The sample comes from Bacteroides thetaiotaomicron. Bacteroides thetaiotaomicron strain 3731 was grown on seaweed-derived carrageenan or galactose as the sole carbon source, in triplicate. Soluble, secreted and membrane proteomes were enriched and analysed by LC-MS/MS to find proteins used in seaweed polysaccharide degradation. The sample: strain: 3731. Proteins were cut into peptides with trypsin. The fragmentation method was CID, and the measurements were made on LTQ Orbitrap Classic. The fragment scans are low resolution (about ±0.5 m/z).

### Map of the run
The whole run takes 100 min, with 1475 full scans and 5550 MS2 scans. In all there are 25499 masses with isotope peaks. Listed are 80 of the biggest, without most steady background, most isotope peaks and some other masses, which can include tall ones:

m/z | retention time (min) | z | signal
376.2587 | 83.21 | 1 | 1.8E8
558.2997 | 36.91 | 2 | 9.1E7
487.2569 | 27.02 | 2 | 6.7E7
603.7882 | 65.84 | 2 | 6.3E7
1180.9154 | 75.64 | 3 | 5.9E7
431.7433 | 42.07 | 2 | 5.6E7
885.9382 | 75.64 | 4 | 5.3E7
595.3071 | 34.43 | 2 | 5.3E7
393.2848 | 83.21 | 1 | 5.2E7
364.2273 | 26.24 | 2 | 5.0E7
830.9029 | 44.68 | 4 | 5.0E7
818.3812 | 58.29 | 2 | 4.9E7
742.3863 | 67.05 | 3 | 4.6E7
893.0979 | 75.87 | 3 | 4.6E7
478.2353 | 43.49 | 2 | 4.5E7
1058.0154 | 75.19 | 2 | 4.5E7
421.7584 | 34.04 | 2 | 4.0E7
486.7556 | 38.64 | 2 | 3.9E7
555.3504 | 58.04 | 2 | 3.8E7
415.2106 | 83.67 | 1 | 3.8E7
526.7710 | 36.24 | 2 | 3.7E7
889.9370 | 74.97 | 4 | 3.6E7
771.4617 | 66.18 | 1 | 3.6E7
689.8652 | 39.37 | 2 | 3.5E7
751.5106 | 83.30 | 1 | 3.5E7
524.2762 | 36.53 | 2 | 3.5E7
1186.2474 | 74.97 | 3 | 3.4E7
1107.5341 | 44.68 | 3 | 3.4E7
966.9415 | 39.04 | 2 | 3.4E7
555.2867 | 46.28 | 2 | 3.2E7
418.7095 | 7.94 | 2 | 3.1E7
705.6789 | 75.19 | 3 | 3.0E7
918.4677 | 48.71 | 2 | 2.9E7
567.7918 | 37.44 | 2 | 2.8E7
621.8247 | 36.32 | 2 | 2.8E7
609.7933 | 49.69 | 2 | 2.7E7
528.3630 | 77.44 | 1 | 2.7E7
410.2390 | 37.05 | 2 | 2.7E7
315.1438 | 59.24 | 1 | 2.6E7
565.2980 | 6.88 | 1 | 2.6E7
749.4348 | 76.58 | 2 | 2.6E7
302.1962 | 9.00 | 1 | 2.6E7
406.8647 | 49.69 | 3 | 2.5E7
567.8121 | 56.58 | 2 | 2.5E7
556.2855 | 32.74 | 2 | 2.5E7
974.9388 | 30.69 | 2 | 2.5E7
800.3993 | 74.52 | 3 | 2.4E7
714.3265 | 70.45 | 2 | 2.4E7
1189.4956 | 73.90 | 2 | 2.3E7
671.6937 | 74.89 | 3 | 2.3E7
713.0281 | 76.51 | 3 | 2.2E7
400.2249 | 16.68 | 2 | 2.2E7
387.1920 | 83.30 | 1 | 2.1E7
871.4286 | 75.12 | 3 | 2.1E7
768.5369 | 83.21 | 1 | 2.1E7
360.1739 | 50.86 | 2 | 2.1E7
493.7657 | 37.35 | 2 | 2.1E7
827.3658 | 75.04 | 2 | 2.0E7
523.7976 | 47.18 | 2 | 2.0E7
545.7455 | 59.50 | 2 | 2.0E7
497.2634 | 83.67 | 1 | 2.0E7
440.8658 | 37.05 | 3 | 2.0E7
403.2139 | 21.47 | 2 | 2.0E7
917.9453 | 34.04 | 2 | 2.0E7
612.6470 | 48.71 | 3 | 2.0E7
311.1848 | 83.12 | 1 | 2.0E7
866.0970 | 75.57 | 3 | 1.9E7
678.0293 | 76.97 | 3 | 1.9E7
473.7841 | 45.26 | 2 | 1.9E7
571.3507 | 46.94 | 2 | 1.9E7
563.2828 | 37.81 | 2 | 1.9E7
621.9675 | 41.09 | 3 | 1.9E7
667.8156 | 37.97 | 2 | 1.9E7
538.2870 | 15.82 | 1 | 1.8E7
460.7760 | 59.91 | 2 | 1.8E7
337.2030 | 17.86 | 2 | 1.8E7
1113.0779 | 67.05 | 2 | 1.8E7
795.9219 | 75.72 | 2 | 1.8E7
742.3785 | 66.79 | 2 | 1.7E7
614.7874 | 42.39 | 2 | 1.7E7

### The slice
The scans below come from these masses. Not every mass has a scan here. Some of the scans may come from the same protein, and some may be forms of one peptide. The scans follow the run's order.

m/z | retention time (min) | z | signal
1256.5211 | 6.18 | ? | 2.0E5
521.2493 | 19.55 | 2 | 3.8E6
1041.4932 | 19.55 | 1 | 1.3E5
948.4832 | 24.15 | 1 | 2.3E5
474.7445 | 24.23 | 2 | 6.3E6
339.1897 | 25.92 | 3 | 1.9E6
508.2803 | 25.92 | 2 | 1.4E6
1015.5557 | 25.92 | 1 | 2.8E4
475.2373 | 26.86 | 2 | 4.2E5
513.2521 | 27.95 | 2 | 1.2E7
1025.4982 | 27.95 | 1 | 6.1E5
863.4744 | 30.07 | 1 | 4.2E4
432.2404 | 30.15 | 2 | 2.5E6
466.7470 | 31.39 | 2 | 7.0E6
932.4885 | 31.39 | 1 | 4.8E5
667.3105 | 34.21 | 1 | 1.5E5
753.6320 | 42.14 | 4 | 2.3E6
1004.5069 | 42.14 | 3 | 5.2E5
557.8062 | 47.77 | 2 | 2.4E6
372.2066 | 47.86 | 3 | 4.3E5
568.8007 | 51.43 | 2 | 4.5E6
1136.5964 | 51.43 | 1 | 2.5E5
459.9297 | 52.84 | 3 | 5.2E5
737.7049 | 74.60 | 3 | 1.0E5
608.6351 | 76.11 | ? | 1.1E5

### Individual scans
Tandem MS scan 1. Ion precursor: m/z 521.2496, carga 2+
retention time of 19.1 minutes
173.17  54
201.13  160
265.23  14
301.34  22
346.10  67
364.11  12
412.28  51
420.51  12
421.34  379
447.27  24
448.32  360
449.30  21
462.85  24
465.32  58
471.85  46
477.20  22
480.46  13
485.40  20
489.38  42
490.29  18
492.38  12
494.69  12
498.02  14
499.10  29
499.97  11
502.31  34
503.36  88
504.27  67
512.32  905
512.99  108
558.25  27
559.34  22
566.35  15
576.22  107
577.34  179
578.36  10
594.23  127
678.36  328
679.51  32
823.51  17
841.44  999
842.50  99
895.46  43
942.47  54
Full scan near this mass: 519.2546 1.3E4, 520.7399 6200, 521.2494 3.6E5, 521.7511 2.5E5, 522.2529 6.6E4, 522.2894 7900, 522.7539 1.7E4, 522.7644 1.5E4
Likeliest peptide: VTYTEPGM[+15.9949]K
Confidence: 90%
Other possibilities: VTYTEP[+15.9949]GMK 5%
Fragment ions, assuming the first:
841.44,y7
512.32,p-H2O++
421.34,y7++
448.32,y4
678.36,y6
577.34,y5
201.13,b2
594.23,b5
576.22,b5-H2O
842.50,y7 13C
346.10,b3-H2O
465.32,b4
942.47,y8
173.17,a2
412.28,y7-H2O++
471.85,y8++
895.46,b8
679.51,y6 13C
462.85,y8-H2O++
447.27,b4-H2O
449.30,y4 13C
578.36,y5 13C

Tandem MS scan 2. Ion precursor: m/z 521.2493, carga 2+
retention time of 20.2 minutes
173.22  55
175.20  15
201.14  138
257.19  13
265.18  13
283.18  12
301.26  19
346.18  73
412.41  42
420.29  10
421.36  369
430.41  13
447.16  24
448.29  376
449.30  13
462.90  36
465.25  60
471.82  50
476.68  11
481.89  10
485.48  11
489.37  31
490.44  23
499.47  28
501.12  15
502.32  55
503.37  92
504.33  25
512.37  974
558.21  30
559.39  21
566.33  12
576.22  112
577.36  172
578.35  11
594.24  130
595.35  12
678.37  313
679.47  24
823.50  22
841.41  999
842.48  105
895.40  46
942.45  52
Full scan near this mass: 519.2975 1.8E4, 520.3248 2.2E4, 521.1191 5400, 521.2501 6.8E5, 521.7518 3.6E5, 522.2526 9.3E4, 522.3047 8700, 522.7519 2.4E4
The same precursor as scan 1. The peaks in common include that scan's b8, y4, y5, y6, y7, y7++, y8 and y8++.
Likeliest peptide: VTYTEPGM[+15.9949]K
Confidence: 90%
Other possibilities: VTYTEP[+15.9949]GMK 10%
Fragment ions, assuming the first:
841.41,y7
512.37,p-H2O++
448.29,y4
421.36,y7++
678.37,y6
577.36,y5
201.14,b2
594.24,b5
576.22,b5-H2O
842.48,y7 13C
346.18,b3-H2O
465.25,b4
173.22,a2
942.45,y8
471.82,y8++
895.40,b8
412.41,y7-H2O++
462.90,y8-H2O++
447.16,b4-H2O
679.47,y6 13C
823.50,y7-H2O
449.30,y4 13C
595.35,b5 13C
578.35,y5 13C

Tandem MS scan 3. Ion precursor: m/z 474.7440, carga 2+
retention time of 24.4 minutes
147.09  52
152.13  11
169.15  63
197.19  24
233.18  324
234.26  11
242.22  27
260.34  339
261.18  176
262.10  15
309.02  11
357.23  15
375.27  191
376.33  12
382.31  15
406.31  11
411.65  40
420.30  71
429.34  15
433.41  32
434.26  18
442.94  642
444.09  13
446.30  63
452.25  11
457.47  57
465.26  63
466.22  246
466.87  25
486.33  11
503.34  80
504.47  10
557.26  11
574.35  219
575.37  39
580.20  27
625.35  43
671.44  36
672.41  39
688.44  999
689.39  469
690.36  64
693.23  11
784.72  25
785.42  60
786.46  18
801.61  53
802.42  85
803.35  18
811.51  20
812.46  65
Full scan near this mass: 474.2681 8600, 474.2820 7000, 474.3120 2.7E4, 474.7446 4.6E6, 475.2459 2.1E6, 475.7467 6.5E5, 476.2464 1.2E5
Likeliest peptide: M[+15.9949]INAQDIK
Confidence: 99%
Other possibilities: none
Fragment ions:
688.44,y6
260.34,y2
233.18,a2
574.35,y5 or b5
375.27,b3 or y3
261.18,b2
802.42,b7
503.34,y4
446.30,b4
785.42,b7-NH3
801.61,y7
147.09,y1
672.41,b6-NH3
242.22,y2-H2O
803.35,b7 13C
786.46,b7-NH3 13C
504.47,y4 13C

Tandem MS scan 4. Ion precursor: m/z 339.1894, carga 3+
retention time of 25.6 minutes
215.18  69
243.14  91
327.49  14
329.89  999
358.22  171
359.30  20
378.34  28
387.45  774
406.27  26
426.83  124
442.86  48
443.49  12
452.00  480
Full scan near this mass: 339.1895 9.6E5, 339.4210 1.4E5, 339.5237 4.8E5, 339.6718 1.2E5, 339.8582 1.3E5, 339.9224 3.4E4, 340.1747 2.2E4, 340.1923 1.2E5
Likeliest peptide: LEDVRVER
Confidence: 90%
Other possibilities: none
Fragment ions:
329.89,y5++
387.45,y6++
452.00,y7++
358.22,b3
243.14,b2
215.18,a2
442.86,y7-H2O++
378.34,y6-H2O++
359.30,b3 13C

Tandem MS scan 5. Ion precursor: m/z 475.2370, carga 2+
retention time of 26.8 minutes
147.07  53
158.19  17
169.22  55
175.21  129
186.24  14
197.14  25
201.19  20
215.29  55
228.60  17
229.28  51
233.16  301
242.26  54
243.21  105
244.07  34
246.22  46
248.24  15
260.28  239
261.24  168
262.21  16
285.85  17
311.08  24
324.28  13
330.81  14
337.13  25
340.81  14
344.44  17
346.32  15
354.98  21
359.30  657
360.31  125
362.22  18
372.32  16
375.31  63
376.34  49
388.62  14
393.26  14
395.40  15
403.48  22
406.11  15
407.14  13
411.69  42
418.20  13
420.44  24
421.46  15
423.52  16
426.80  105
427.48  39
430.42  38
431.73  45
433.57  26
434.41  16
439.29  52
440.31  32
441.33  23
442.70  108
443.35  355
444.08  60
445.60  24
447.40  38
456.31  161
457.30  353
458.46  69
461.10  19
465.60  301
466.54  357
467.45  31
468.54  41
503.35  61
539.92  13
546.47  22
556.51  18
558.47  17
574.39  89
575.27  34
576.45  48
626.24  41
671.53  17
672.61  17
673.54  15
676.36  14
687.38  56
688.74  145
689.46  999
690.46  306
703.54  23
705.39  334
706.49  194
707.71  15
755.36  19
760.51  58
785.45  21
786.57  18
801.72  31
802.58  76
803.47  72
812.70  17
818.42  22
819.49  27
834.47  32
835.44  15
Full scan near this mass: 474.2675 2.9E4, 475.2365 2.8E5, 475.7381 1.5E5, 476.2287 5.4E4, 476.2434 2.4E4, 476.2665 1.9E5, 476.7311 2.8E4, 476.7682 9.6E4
Against scan 3, the neutral mass is about 0.99 Da heavier. Recurring here: that scan's b2, y2 and y4.
Likeliest peptide: M[+15.9949]IN[+0.9840]AQDIK
Confidence: 99%
Other possibilities: none
Fragment ions:
689.46,y6
359.30,b3-NH3
466.54,p-H2O++
233.16,a2
260.28,y2
261.24,b2
360.31,b3-NH3 13C
243.21,b2-H2O
574.39,y5
802.58,y7
803.47,b7
375.31,y3
503.35,y4
242.26,y2-H2O
447.40,b4

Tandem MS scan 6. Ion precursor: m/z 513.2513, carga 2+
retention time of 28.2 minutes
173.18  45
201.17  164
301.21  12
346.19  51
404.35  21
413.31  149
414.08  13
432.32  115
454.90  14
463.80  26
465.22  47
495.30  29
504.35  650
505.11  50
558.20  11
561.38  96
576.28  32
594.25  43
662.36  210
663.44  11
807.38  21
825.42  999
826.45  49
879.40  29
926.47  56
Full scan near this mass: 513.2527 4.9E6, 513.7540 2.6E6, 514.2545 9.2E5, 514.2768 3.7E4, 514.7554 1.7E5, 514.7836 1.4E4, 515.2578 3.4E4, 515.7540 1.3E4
Compared with scan 2, the neutral mass is about 16.00 Da lighter. Recurring here: scan 2's b2, b4 and b5. Moved by the same mass: scan 2's b8 to 879.40, y4 to 432.32, y5 to 561.38, y6 to 662.36, y7 to 825.42.
Likeliest peptide: VTYTEPGMK
Confidence: 99%
Other possibilities: none
Fragment ions:
825.42,y7
504.35,p-H2O++
662.36,y6
201.17,b2
413.31,y7++
432.32,y4
561.38,y5
926.47,y8
346.19,b3-H2O
826.45,y7 13C
465.22,b4
173.18,a2
594.25,b5
576.28,b5-H2O
879.40,b8
463.80,y8++
807.38,y7-H2O
404.35,y7-H2O++

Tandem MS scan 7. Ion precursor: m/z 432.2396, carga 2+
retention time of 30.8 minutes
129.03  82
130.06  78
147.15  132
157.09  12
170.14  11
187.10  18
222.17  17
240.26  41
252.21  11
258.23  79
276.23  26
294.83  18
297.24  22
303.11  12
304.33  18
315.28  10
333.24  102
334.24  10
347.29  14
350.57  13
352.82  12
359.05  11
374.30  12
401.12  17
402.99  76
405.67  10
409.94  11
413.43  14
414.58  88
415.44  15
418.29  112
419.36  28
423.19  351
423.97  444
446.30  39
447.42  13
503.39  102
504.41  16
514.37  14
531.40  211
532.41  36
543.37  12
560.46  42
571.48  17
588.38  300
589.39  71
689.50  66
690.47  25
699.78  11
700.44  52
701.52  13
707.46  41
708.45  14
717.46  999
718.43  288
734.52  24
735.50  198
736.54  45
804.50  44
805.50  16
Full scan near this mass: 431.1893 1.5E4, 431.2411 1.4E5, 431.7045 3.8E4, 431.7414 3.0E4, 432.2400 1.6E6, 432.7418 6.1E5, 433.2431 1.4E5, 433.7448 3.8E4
Likeliest peptide: RFNIGEK
Confidence: 99%
Other possibilities: none
Fragment ions:
717.46,b6
423.19,p-H2O++
588.38,b5
718.43,b6 13C
531.40,b4
147.15,y1
418.29,b3
333.24,y3
503.39,a4
129.03,a1 or y1-H2O
258.23,y2-H2O
589.39,b5 13C
700.44,b6-NH3
707.46,y6
446.30,y4
532.41,b4 13C
419.36,b3 13C
708.45,y6 13C
701.52,b6-NH3 13C
447.42,y4 13C

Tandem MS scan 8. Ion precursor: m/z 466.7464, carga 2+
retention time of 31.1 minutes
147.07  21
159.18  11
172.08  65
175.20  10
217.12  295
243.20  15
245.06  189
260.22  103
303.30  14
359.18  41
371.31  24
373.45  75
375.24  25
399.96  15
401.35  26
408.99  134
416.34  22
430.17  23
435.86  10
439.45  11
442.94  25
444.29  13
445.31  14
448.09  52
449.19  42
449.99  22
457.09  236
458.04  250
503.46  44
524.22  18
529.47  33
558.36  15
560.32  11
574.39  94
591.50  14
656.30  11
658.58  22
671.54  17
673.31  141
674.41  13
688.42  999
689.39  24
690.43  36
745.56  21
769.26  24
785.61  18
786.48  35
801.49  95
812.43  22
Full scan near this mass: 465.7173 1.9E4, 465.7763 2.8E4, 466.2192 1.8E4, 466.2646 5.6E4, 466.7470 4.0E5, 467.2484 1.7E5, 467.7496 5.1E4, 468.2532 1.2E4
Compared with scan 3, the neutral mass is about 16.00 Da lighter. The peaks in common include scan 3's y1, y2, y4, y6 and y7. Shifted by that mass: scan 3's b2 to 245.06, b4 to 430.17, b7 to 786.48.
Likeliest peptide: MINAQDIK
Confidence: 99%
Other possibilities: none
Fragment ions:
688.42,y6
217.12,a2
458.04,p-H2O++
245.06,b2
673.31,b6
260.22,y2
801.49,y7
574.39,y5
503.46,y4
359.18,b3
786.48,b7
401.35,y7++
375.24,y3
689.39,y6 13C
430.17,b4
147.07,y1
674.41,b6 13C

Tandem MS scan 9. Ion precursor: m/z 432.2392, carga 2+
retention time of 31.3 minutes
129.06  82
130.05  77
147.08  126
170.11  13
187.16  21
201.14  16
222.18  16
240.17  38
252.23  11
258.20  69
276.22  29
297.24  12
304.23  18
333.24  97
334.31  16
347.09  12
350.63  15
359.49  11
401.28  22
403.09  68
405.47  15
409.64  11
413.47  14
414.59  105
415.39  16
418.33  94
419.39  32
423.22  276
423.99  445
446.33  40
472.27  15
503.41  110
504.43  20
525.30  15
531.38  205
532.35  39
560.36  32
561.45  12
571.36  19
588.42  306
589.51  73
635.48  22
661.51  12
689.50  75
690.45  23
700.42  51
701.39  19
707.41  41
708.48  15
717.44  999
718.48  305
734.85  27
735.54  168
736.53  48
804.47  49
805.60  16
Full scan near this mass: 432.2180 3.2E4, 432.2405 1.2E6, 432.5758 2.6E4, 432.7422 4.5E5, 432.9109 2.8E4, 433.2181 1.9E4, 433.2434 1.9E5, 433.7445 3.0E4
The same precursor as scan 7. Recurring here: scan 7's b3, b4, b5, b6, y1, y3, y4 and y6.
Likeliest peptide: RFNIGEK
Confidence: 99%
Other possibilities: none
Fragment ions:
717.44,b6
588.42,b5
718.48,b6 13C
423.22,p-H2O++
531.38,b4
147.08,y1
503.41,a4
333.24,y3
418.33,b3
129.06,a1 or y1-H2O
589.51,b5 13C
258.20,y2-H2O
700.42,b6-NH3
707.41,y6
446.33,y4
532.35,b4 13C
419.39,b3 13C
401.28,b3-NH3
701.39,b6-NH3 13C
708.48,y6 13C

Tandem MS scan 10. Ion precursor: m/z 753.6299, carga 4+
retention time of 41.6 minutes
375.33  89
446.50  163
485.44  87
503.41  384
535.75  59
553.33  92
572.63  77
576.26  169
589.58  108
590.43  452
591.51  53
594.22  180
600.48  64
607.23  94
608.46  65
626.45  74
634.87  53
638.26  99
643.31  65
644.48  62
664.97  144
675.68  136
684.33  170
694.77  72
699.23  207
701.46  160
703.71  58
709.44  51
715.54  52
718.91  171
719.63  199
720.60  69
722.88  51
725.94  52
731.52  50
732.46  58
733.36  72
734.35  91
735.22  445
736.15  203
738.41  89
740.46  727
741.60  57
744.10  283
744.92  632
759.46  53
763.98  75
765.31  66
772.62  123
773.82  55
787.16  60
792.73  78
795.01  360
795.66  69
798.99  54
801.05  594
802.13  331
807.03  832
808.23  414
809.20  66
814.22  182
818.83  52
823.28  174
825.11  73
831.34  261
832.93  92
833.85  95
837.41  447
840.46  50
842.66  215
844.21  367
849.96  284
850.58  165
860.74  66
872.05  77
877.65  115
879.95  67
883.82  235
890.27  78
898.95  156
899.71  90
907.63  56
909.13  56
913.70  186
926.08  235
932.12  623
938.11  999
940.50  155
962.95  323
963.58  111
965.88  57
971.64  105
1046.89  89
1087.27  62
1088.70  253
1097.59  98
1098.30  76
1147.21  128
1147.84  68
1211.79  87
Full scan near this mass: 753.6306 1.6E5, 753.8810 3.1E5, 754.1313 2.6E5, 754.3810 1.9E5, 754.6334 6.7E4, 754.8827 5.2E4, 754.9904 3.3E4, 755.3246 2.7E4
Likeliest peptide: VTYTEPGM[+15.9949]KGDTATNTLKPATVESGATVR
Confidence: 98%
Other possibilities: none
Fragment ions:
938.11,y27+++
807.03,y24+++
590.43,y6
837.41,b24+++
735.22,b14++
503.41,y5
962.95,b18++
1088.70,b21-H2O++
883.82,y26+++
842.66,b16++
719.63,y7
913.70,b27+++
594.22,b5
823.28,y16++
684.33,b13++
576.26,b5-H2O
446.50,y4
701.46,y7-H2O
898.95,b17++
664.97,y13++
1147.21,b22++
772.62,y15++
1097.59,b21++
375.33,y3
485.44,y5-H2O
1211.79,b23++
720.60,y7 13C
909.13,y18++
591.51,y6 13C
715.54,y14++

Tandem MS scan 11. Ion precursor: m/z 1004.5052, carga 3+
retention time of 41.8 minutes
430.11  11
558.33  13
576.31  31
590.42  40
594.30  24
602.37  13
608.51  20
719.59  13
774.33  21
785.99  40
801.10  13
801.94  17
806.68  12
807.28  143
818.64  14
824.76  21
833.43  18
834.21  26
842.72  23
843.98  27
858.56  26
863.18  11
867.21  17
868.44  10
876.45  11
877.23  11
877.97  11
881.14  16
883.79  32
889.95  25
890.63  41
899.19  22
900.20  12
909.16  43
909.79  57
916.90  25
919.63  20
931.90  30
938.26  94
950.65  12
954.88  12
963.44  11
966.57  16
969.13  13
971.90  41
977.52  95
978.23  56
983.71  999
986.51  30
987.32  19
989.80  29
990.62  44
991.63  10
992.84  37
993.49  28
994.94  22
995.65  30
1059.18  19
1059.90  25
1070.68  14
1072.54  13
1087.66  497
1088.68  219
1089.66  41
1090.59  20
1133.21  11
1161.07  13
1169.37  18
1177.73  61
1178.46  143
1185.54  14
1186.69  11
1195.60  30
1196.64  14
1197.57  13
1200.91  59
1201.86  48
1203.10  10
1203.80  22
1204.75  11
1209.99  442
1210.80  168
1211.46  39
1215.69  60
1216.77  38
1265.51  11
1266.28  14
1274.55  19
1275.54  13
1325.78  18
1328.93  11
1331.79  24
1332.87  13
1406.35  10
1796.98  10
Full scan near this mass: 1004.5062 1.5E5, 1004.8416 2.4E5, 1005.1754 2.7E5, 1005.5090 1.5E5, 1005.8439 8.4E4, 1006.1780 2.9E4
The same neutral mass as scan 10, in a different charge state and at about the same time. Shared peaks include scan 10's b5, b16++, b17++, y6, y18++ and y27+++.
Likeliest peptide: VTYTEPGM[+15.9949]KGDTATNTLKPATVESGATVR
Confidence: 98%
Other possibilities: none
Fragment ions:
1087.66,y11
1209.99,y24++
1088.68,y11 13C
1178.46,b11-NH3
938.26,y27+++
1177.73,b11-H2O
1215.69,y12
990.62,y10
909.16,y18++
590.42,y6
1216.77,y12 13C
576.31,b5-H2O
1195.60,b11
858.56,y17++
889.95,b17-H2O++
594.30,b5
842.72,b16++
899.19,b17++
994.94,y20++
919.63,y9
1196.64,b11 13C
991.63,y10 13C

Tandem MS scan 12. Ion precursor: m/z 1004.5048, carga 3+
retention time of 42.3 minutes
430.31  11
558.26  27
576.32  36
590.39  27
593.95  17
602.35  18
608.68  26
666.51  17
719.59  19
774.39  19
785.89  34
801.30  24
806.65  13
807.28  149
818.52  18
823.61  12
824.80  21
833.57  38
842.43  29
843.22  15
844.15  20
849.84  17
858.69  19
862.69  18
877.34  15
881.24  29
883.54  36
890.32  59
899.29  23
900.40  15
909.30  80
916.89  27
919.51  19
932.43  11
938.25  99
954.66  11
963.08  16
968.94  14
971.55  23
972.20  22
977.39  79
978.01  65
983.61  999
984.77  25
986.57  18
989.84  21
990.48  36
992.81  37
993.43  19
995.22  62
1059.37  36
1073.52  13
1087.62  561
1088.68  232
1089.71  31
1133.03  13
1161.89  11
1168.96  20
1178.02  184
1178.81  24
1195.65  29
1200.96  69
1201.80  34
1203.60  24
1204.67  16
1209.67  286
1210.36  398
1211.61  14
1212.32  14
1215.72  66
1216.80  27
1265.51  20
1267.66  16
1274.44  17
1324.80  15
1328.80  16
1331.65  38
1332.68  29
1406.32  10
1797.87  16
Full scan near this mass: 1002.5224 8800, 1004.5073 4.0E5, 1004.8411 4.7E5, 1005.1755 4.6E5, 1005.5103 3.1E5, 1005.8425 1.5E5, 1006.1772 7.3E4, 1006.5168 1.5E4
Same precursor as scan 11. The peaks in common include scan 11's y6, y10, y11, y12, y18++, y20++, y24++ and y27+++.
Likeliest peptide: VTYTEPGM[+15.9949]KGDTATNTLKPATVESGATVR
Confidence: 98%
Other possibilities: none
Fragment ions:
1087.62,y11
1209.67,y24++
1088.68,y11 13C
938.25,y27+++
909.30,y18++
1215.72,y12
995.22,y20++
833.57,b16-H2O++
1059.37,y21++
990.48,y10
576.32,b5-H2O
883.54,y26+++
842.43,b16++
1195.65,b11
1216.80,y12 13C
590.39,y6
899.29,b17++

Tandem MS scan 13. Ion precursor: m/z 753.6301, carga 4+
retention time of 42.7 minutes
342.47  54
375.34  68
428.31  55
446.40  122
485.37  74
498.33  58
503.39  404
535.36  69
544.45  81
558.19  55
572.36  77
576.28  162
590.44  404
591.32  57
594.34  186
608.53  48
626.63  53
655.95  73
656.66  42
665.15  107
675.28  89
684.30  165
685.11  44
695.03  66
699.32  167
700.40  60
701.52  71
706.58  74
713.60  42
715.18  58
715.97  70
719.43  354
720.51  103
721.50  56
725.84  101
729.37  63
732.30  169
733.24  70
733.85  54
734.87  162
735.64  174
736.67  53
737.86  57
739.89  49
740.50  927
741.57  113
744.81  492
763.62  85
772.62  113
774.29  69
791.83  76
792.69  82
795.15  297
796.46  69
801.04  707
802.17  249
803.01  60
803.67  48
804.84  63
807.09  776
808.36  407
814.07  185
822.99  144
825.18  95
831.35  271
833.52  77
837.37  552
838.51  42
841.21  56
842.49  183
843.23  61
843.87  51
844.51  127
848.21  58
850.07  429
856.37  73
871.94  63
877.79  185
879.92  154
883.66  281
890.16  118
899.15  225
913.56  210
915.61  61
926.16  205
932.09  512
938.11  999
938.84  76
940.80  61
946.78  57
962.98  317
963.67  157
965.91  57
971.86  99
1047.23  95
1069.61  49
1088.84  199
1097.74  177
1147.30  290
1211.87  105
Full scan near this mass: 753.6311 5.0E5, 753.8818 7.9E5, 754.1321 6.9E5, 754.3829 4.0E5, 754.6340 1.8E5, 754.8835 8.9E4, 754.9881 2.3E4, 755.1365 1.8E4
The same precursor as scan 10. The peaks in common include that scan's y6, y7, y13++, y15++, y16++, y24+++, y26+++ and y27+++.
Likeliest peptide: VTYTEPGM[+15.9949]KGDTATNTLKPATVESGATVR
Confidence: 98%
Other possibilities: none
Fragment ions:
938.11,y27+++
807.09,y24+++
837.37,b24+++
850.07,y25+++
808.36,b23+++
503.39,y5
590.44,y6
719.43,y7
962.98,b18++
1147.30,b22++
883.66,y26+++
899.15,b17++
1088.84,b21-H2O++
594.34,b5
842.49,b16++
1097.74,b21++
732.30,b21+++
684.30,b13++
576.28,b5-H2O
734.87,b14++
822.99,y16++
446.40,y4
890.16,b17-H2O++
772.62,y15++
665.15,y13++
1211.87,b23++
720.51,y7 13C
725.84,b14-H2O++
971.86,y28+++
1047.23,b20++
544.45,y11++
572.36,y6-H2O
485.37,y5-H2O
701.52,y7-H2O
375.34,y3
591.32,y6 13C
428.31,y4-H2O
1069.61,y11-H2O

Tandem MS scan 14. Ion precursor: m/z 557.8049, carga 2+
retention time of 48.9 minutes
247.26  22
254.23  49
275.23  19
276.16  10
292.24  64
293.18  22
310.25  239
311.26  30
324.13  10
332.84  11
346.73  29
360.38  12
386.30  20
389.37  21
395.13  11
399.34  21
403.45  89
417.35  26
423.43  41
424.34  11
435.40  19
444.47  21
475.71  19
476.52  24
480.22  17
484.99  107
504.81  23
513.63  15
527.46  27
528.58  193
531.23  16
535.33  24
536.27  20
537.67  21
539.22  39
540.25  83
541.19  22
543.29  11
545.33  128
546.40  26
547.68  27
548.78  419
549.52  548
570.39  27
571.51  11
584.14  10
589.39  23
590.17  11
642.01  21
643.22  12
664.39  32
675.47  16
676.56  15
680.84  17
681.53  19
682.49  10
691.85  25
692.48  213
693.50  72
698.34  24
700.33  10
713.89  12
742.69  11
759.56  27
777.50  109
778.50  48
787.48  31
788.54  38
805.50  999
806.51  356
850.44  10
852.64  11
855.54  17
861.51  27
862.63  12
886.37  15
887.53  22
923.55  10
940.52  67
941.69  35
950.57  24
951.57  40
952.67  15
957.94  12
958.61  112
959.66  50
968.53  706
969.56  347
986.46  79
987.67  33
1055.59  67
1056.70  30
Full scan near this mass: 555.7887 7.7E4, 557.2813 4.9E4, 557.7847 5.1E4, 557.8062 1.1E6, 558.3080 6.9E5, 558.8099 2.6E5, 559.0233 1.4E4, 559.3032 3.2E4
Likeliest peptide: RPYQFLYK
Confidence: 99%
Other possibilities: none
Fragment ions:
805.50,b6
968.53,b7
548.78,p-H2O++
806.51,b6 13C
969.56,b7 13C
310.25,y2
692.48,b5
545.33,b4
958.61,y7
777.50,a6
484.99,b7++
403.45,b6++
693.50,b5 13C
292.24,y2-H2O
959.66,y7 13C
254.23,b2
423.43,y3
951.57,b7-NH3
788.54,b6-NH3
664.39,a5
787.48,b6-H2O
570.39,y4
861.51,y6
546.40,b4 13C
417.35,b3
950.57,b7-H2O
389.37,a3
399.34,b3-H2O
952.67,b7-NH3 13C
862.63,y6 13C
571.51,y4 13C
424.34,y3 13C

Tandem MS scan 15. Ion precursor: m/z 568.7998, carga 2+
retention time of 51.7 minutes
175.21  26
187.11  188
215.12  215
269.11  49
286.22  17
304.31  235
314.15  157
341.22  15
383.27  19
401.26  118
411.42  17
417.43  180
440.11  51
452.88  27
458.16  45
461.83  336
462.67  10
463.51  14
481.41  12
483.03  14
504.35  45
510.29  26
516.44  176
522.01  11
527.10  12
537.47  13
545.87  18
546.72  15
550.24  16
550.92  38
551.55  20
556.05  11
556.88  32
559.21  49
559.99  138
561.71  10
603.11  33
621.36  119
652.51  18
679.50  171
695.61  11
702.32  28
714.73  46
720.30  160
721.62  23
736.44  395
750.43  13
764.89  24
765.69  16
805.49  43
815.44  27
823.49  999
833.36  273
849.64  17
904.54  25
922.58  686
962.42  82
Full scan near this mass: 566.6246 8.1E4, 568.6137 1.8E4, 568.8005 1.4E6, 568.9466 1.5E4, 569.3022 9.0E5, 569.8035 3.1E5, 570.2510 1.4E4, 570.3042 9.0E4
Likeliest peptide: DVVSGYVLER
Confidence: 99%
Other possibilities: none
Fragment ions:
823.49,y7
922.58,y8
736.44,y6
461.83,y8++
833.36,b8
304.31,y2
215.12,b2
187.11,a2
417.43,y3
516.44,y4
679.50,y5
720.30,b7
314.15,b3
559.99,p-H2O++
621.36,b6
401.26,b4
962.42,b9
440.11,b5-H2O
458.16,b5
702.32,b7-H2O
452.88,y8-H2O++
815.44,b8-H2O
175.21,y1
904.54,y8-H2O

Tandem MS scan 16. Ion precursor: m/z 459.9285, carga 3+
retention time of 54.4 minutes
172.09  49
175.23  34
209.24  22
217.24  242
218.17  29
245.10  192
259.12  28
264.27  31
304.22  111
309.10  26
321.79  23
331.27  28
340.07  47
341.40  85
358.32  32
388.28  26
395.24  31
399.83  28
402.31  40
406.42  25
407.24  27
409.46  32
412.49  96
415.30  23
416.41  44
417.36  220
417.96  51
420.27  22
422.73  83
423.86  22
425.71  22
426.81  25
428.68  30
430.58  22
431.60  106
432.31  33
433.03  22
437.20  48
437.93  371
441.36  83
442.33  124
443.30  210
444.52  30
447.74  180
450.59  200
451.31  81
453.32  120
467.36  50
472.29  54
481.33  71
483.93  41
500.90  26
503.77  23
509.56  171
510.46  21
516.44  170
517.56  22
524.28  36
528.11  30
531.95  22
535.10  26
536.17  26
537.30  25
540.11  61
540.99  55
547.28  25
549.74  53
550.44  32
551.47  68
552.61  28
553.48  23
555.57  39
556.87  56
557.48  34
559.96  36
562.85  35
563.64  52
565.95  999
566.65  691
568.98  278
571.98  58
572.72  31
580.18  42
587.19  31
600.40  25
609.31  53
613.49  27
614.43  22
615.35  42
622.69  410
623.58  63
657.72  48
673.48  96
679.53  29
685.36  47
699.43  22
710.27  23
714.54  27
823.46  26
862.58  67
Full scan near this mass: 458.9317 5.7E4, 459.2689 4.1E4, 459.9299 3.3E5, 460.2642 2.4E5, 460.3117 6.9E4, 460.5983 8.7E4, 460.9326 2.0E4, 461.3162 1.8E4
Relative to scan 15, this peptide measures about 241.18 Da heavier. The peaks in common include that scan's y1, y2, y3, y4, y5 and y7. Moved by the same mass: that scan's b5 to 699.43 (b7 here), b6 to 862.58 (b8 here).
Likeliest peptide: LKDVVSGYVLER
Confidence: 99%
Other possibilities: none
Fragment ions:
568.98,y10++
417.36,y3
516.44,y4
304.22,y2
412.49,y7++
341.40,b7-H2O++
422.73,b8-H2O++ or y11+++
862.58,b8
175.23,y1
679.53,y5
823.46,y7
517.56,y4 13C
699.43,b7

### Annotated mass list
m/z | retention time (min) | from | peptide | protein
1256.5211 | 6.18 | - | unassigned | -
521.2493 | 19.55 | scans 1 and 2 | VTYTEPGM[+15.9949]K (site uncertain) | efp
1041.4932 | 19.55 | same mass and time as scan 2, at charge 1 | VTYTEPGM[+15.9949]K (site uncertain) | efp
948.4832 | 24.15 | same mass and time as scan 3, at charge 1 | M[+15.9949]INAQDIK | efp
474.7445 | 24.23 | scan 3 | M[+15.9949]INAQDIK | efp
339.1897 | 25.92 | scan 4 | LEDVRVER | efp
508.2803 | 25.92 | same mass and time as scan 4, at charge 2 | LEDVRVER | efp
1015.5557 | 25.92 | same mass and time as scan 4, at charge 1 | LEDVRVER | efp
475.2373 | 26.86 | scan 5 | M[+15.9949]IN[+0.9840]AQDIK | efp
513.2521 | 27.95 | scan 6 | VTYTEPGMK | efp
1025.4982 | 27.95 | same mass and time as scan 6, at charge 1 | VTYTEPGMK | efp
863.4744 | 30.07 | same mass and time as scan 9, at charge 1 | RFNIGEK | efp
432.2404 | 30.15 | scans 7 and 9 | RFNIGEK | efp
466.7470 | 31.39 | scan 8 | MINAQDIK | efp
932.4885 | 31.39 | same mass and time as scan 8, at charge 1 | MINAQDIK | efp
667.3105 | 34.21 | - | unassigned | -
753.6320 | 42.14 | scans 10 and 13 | VTYTEPGM[+15.9949]KGDTATNTLKPATVESGATVR | efp
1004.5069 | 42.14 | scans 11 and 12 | VTYTEPGM[+15.9949]KGDTATNTLKPATVESGATVR | efp
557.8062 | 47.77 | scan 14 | RPYQFLYK | efp
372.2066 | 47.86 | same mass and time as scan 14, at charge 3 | RPYQFLYK | efp
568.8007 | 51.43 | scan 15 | DVVSGYVLER | efp
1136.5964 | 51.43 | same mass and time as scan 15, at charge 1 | DVVSGYVLER | efp
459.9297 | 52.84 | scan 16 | LKDVVSGYVLER | efp
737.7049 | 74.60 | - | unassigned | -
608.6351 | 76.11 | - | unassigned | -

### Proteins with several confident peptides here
- Scans 1, 2, 3, 4, 5, 6, 7, 8, 9, 10, 11, 12, 13, 14, 15 and 16: 8 peptides of Elongation factor P (efp, Q8A1F7). These scans cover residues 1-8, 41-75 and 134-162 of its 188 residues.